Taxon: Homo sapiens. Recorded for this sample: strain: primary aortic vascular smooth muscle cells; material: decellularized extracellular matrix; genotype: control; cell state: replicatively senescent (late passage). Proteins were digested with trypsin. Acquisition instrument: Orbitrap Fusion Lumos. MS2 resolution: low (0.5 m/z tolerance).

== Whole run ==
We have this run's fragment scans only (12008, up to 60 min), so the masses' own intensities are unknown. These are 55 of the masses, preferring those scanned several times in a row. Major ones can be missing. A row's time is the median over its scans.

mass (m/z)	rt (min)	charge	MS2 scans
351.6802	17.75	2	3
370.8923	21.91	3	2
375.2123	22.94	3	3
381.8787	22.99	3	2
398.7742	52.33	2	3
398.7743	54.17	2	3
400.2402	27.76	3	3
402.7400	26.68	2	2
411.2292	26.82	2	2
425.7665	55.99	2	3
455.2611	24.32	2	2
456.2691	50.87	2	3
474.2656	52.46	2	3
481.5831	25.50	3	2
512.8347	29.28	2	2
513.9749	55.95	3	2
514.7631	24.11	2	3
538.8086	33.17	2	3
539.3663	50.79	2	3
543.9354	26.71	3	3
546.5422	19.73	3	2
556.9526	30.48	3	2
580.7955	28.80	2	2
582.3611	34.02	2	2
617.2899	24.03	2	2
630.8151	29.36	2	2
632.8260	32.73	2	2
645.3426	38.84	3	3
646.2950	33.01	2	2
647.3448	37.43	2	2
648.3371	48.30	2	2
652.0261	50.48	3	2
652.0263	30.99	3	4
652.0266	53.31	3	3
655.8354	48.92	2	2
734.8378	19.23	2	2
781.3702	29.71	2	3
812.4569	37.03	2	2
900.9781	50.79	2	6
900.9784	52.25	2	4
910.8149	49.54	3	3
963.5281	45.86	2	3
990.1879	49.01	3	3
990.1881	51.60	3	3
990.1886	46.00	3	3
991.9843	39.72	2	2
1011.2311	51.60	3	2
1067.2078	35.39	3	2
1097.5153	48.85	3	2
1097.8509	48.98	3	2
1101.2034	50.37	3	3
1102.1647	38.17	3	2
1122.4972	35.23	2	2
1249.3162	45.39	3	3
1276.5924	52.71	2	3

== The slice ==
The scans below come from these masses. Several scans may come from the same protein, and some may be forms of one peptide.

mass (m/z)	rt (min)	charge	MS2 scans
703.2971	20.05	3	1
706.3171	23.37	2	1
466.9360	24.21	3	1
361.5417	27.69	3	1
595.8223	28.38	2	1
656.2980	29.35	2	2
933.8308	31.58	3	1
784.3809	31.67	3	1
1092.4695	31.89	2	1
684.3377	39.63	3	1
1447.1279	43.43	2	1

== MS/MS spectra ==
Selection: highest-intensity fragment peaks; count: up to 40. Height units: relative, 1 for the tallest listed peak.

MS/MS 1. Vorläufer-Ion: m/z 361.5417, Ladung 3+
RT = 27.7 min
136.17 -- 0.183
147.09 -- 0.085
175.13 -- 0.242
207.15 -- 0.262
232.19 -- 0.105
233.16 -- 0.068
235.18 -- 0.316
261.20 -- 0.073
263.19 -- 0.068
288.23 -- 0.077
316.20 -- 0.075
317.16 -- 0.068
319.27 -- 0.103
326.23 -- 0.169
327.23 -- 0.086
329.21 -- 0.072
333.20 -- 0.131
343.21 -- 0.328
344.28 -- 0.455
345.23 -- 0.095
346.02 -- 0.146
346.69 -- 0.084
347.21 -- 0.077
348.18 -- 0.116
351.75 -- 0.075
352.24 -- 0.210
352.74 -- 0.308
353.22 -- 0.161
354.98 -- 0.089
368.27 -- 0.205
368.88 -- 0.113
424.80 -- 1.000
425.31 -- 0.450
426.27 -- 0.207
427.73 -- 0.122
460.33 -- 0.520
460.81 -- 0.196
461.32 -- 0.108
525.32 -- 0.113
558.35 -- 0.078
Best candidate: YALPLVGH(cam)R (prob. 0.75)
Protein: Protein disulfide-isomerase A4 (PDIA4, P13667), if the peptide is right
Identified fragments: 424.80 [y7++], 460.33 [y8++], 235.18 [b2], 207.15 [a2], 175.13 [y1], 352.24 [y2-NH3], 426.27 [y3], 368.27 [y6++], 136.17 [Imm-Y], 348.18 [b3], 525.32 [y4], 558.35 [b5], 329.21 [b6++], 263.19 [y4++]

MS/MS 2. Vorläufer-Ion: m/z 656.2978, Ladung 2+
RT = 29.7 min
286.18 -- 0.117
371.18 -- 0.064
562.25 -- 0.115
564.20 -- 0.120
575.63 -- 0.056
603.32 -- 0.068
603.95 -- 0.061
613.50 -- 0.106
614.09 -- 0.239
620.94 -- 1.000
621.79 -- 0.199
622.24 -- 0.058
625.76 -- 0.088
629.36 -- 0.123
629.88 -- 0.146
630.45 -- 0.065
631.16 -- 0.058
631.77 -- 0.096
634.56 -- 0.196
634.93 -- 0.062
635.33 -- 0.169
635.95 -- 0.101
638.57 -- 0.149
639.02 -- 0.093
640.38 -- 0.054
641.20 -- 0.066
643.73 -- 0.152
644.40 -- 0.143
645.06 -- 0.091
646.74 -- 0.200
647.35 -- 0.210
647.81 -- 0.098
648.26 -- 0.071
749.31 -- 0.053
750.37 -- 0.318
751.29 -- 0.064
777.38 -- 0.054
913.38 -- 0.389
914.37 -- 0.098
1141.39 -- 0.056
Best candidate: LGDLYEE(cam)EMR (prob. 0.25); else LGDLYEEE(cam)MR (prob. 0.20); else LGDLYE(cam)EEMR (prob. 0.20); else LGDLYEEEM(cam)R (prob. 0.10)
These differ only in where the modification sits.
Protein: Vimentin (VIM, P08670), if the peptide is right
Identified fragments, taking the likeliest candidate: 913.38 [y6], 750.37 [y5], 647.35 [precursor-H2O++], 286.18 [b3], 562.25 [b5], 914.37 [y6 13C], 603.32 [y4-H2O], 371.18 [a4], 751.29 [y5 13C], 1141.39 [y8]

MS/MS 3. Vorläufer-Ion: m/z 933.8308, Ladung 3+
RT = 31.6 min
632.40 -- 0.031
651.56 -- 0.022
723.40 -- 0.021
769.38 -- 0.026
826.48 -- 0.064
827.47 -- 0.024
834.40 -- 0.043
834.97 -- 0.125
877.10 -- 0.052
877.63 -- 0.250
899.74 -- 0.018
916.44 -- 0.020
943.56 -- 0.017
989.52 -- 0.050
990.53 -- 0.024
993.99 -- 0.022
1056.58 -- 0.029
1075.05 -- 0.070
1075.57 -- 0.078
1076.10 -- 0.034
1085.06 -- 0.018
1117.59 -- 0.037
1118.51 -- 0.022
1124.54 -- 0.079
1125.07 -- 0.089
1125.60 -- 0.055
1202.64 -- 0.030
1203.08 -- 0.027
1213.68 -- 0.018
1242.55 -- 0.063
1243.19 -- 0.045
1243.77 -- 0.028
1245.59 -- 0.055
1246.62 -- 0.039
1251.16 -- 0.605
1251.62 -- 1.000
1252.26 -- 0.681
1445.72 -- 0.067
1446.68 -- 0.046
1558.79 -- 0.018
Best candidate: GLKPGVVYEGQLISIQQYGHQEVTR (prob. 0.99)
Protein: Fibronectin (FN1, P02751)
Identified fragments: 1251.62 [y22++], 1125.07 [y19++], 1075.05 [y18++], 1445.72 [y12], 826.48 [y7], 1245.59 [y10], 989.52 [y8], 1446.68 [y12 13C], 1246.62 [y10 13C], 1117.59 [y9], 632.40 [y5], 1202.64 [y21++], 769.38 [y6], 990.53 [y8 13C], 1118.51 [y9 13C], 651.56 [b7], 993.99 [y17++], 723.40 [y12++], 1558.79 [y13], 943.56 [b9]

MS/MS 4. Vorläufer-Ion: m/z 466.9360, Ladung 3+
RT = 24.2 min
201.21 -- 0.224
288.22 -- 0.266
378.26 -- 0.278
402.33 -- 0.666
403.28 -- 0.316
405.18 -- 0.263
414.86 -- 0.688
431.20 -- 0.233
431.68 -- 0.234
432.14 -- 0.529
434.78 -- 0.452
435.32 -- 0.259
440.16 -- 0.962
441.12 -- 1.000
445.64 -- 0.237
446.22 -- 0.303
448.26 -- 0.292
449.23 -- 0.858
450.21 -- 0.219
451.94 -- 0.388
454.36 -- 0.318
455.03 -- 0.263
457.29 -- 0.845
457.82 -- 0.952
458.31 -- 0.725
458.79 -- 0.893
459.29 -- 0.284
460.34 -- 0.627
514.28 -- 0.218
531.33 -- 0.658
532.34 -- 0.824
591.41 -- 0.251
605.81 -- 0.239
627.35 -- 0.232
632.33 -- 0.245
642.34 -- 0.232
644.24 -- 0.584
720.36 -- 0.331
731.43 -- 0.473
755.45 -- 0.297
Best candidate: LKAEAELLQQQK (prob. 0.75)
Protein: Plectin (PLEC, Q15149), if the peptide is right
Identified fragments: 531.33 [y4], 644.24 [y5], 434.78 [b8++], 755.45 [b7], 378.26 [b7++], 642.34 [b6], 627.35 [y5-NH3 or b11++], 514.28 [y4-NH3]

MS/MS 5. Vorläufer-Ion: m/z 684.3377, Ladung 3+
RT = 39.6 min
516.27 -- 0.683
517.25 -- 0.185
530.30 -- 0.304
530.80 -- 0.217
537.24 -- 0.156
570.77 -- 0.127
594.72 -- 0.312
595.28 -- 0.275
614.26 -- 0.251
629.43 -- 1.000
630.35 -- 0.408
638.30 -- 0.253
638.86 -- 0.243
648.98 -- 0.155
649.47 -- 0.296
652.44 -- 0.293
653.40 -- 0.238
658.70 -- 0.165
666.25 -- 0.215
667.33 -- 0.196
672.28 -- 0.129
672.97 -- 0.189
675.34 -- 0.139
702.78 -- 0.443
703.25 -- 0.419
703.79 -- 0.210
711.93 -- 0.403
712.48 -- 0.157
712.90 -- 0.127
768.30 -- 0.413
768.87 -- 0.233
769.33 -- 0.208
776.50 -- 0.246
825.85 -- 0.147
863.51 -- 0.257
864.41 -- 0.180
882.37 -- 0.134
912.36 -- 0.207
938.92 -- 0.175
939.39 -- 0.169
Best candidate: IQTSTPFHYLGM(ox)QIENR (prob. 0.45)
Protein: Endogenous retrovirus group K member 113 Pol protein (HERVK_113, P63132) (or a close relative), if the peptide is right
Identified fragments: 711.93 [y11++], 594.72 [b10++], 638.86 [y10++], 912.36 [b8], 938.92 [b16++]

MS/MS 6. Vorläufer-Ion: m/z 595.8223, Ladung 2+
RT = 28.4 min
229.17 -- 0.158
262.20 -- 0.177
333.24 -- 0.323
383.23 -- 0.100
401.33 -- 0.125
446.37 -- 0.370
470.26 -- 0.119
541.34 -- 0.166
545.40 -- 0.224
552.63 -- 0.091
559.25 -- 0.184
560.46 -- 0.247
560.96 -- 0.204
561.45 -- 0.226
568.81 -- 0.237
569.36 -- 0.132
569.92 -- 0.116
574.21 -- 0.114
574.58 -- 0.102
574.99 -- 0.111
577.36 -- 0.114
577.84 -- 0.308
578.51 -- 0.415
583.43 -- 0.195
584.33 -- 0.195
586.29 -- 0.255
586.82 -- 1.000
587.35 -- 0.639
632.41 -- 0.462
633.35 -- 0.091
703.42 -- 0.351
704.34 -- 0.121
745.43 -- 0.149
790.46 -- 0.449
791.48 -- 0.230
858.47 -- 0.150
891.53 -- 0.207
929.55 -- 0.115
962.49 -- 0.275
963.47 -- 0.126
Best candidate: IDATSASVLASR (prob. 0.99)
Protein: Protein disulfide-isomerase A4 (PDIA4, P13667)
Identified fragments: 586.82 [precursor-H2O++], 632.41 [y6], 790.46 [y8], 446.37 [y4], 703.42 [y7], 333.24 [y3], 962.49 [y10], 791.48 [y8 13C], 545.40 [y5], 891.53 [y9], 559.25 [b6], 262.20 [y2], 541.34 [b6-H2O], 229.17 [b2], 858.47 [b9], 745.43 [b8], 963.47 [y10 13C], 401.33 [b4], 704.34 [y7 13C], 470.26 [b5-H2O], 929.55 [b10], 383.23 [b4-H2O], 633.35 [y6 13C]

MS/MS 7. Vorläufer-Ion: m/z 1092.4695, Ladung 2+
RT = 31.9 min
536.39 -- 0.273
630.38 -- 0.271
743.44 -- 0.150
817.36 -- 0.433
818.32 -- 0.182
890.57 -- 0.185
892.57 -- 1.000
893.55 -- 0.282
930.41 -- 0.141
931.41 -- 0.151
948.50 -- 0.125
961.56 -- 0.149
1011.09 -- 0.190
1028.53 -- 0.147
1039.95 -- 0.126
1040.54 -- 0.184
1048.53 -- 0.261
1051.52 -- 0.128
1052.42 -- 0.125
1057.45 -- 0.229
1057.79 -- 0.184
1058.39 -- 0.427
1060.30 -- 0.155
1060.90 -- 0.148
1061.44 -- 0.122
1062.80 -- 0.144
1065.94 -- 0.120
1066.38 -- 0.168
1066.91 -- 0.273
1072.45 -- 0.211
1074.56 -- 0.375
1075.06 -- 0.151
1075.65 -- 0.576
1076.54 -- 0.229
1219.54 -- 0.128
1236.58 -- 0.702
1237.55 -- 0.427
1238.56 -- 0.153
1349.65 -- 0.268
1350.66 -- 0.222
Best candidate: EC(cam)NM(ox)GNLIC(cam)DAM(ox)INNNLR (prob. 0.90)
Protein: 5'-nucleotidase (NT5E, P21589)
Identified fragments: 1236.58 [y10], 817.36 [b7-H2O or y14++], 1237.55 [y10 13C], 630.38 [y5], 1349.65 [y11], 1076.54 [y9], 1350.66 [y11 13C], 890.57 [y7], 931.41 [b8-NH3], 743.44 [y6], 961.56 [y8], 930.41 [b8-H2O], 1219.54 [y10-NH3], 948.50 [b8]

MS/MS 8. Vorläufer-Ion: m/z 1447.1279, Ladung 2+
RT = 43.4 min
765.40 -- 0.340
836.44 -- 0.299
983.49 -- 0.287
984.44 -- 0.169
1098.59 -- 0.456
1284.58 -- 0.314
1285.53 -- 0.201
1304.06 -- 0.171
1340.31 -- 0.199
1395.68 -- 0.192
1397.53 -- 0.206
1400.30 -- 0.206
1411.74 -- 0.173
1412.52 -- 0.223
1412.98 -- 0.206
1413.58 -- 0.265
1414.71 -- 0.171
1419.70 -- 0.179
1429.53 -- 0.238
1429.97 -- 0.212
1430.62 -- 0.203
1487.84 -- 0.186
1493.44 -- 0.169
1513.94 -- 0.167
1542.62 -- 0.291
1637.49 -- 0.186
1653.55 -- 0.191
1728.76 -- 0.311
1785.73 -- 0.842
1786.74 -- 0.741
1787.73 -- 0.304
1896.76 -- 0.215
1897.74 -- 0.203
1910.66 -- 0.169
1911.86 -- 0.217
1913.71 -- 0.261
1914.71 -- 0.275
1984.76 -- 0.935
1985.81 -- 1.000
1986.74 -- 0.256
Best candidate: STVYC(cam)NAIAQGGEEEWDFAWEQFR (prob. 0.90)
Protein: Aminopeptidase N (ANPEP, P15144)
Identified fragments: 1985.81 [y16 13C], 1984.76 [y16], 1785.73 [y14], 1786.74 [y14 13C], 1098.59 [y8], 765.40 [y5], 1284.58 [y9], 1728.76 [y13], 836.44 [y6], 1542.62 [y11], 983.49 [y7], 1914.71 [y15 13C], 1413.58 [y10], 1913.71 [y15], 1911.86 [b17 13C], 1896.76 [y15-NH3], 1897.74 [y15-NH3 13C], 1285.53 [y9 13C], 1395.68 [y10-H2O], 1414.71 [y10 13C], 984.44 [y7 13C], 1910.66 [b17]

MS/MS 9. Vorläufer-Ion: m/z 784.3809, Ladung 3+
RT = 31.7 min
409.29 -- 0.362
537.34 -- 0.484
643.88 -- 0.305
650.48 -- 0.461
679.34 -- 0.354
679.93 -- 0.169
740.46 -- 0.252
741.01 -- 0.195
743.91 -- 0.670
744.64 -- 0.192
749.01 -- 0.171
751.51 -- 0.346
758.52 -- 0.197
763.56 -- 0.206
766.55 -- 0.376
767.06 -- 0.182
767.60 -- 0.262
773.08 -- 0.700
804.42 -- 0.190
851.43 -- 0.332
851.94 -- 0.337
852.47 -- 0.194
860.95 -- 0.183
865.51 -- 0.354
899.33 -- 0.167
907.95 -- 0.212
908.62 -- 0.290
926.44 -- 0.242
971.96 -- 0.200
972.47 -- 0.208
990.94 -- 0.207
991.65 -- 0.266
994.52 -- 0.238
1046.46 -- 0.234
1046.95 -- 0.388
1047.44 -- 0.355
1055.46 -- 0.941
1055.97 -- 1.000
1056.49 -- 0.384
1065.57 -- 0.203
Best candidate: LQEEMLQREEAENTLQSFR (prob. 0.99)
Protein: Vimentin (VIM, P08670)
Identified fragments: 1055.97 [y17++], 743.91 [b12++], 537.34 [y4], 650.48 [y5], 409.29 [y3], 679.34 [b11++], 865.51 [y7], 751.51 [y6], 851.43 [b14++], 643.88 [b10++], 740.46 [y12++], 926.44 [y15++], 994.52 [y8], 907.95 [b15++], 990.94 [y16++], 1065.57 [y9], 971.96 [b16++], 804.42 [y13++], 860.95 [y14++]

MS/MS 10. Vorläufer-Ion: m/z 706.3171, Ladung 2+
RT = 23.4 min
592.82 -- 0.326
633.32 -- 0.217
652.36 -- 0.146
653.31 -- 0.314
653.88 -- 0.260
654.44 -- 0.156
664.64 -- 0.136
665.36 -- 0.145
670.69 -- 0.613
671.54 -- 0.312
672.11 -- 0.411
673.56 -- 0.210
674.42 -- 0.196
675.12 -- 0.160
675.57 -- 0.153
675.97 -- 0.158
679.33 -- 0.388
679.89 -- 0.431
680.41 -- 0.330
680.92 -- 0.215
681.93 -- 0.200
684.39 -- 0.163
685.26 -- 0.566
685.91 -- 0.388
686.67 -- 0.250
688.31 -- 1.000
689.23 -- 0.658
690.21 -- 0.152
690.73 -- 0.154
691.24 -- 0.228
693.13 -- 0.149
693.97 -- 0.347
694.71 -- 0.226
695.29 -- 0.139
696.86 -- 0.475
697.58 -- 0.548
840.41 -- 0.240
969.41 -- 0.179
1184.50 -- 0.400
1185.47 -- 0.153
Best candidate: unidentified

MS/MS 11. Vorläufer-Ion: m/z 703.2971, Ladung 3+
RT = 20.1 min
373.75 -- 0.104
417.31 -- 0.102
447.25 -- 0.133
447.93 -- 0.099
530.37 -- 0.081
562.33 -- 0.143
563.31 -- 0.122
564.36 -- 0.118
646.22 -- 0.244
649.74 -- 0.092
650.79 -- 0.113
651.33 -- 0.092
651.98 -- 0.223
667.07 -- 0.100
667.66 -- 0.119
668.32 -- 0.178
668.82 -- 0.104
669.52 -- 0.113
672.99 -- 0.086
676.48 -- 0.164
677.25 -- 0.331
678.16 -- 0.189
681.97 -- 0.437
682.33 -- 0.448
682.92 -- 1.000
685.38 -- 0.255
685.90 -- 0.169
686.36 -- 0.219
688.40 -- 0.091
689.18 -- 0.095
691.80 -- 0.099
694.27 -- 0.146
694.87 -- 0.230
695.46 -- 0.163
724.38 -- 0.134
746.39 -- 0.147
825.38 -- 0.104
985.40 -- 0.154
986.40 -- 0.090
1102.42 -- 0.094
Best candidate: RHEEGHM(ox)LN(deam)C(cam)TC(cam)FGQGR with an M+2 precursor (prob. 0.80)
Protein: Fibronectin (FN1, P02751), if the peptide is right
Identified fragments: 682.92 [b11-H2O++], 985.40 [y8], 746.39 [b6], 724.38 [y6], 447.25 [b7++], 650.79 [y16+++], 373.75 [b6++], 825.38 [y7], 417.31 [y4], 691.80 [b11++], 986.40 [y8 13C]

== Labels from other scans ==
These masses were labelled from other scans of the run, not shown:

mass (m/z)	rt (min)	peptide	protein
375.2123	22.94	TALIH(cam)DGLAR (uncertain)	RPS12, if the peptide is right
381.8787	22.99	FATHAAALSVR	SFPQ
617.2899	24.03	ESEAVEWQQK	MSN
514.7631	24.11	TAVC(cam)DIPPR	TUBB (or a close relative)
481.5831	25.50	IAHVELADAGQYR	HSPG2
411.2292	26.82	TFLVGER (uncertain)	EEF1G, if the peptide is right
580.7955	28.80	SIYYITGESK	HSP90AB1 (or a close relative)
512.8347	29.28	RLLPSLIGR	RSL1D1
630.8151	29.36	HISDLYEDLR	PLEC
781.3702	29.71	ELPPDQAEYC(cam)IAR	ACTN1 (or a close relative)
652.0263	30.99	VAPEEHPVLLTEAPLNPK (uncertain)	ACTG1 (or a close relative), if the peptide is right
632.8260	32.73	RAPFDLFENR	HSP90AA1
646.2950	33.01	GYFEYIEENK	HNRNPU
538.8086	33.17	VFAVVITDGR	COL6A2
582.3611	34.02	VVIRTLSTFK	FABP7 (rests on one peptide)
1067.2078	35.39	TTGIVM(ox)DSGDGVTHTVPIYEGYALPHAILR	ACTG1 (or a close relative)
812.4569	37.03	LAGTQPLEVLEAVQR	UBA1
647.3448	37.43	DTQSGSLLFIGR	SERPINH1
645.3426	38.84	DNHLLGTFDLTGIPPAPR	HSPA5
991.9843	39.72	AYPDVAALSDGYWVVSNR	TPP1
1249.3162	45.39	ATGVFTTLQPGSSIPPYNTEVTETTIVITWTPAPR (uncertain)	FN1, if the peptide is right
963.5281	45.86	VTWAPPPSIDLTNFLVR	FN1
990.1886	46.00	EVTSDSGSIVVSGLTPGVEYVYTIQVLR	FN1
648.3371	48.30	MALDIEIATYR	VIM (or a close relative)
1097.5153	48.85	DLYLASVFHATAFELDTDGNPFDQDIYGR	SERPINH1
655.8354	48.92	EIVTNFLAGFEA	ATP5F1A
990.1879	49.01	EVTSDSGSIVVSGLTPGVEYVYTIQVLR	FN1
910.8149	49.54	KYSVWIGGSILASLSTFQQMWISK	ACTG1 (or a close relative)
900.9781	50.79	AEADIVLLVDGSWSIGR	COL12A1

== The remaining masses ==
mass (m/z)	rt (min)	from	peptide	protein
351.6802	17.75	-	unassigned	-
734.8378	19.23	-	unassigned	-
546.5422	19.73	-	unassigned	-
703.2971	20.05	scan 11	RHEEGHM(ox)LN(deam)C(cam)TC(cam)FGQGR with an M+2 precursor (uncertain)	FN1, if the peptide is right
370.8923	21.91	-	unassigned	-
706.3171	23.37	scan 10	unassigned	-
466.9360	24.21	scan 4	LKAEAELLQQQK (uncertain)	PLEC, if the peptide is right
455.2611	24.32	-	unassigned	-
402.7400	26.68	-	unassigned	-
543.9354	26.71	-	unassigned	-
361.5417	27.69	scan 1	YALPLVGH(cam)R (uncertain)	PDIA4, if the peptide is right
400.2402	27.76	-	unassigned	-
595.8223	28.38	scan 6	IDATSASVLASR	PDIA4
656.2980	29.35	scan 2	LGDLYEE(cam)EMR (only a guess)	VIM, if the peptide is right
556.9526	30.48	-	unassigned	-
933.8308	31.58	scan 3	GLKPGVVYEGQLISIQQYGHQEVTR	FN1
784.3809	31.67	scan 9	LQEEMLQREEAENTLQSFR	VIM
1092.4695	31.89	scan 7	EC(cam)NM(ox)GNLIC(cam)DAM(ox)INNNLR	NT5E
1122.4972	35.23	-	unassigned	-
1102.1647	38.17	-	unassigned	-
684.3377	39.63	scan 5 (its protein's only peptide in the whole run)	IQTSTPFHYLGM(ox)QIENR (only a guess)	HERVK_113 (or a close relative), if the peptide is right (rests on one peptide)
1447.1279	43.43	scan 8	STVYC(cam)NAIAQGGEEEWDFAWEQFR	ANPEP
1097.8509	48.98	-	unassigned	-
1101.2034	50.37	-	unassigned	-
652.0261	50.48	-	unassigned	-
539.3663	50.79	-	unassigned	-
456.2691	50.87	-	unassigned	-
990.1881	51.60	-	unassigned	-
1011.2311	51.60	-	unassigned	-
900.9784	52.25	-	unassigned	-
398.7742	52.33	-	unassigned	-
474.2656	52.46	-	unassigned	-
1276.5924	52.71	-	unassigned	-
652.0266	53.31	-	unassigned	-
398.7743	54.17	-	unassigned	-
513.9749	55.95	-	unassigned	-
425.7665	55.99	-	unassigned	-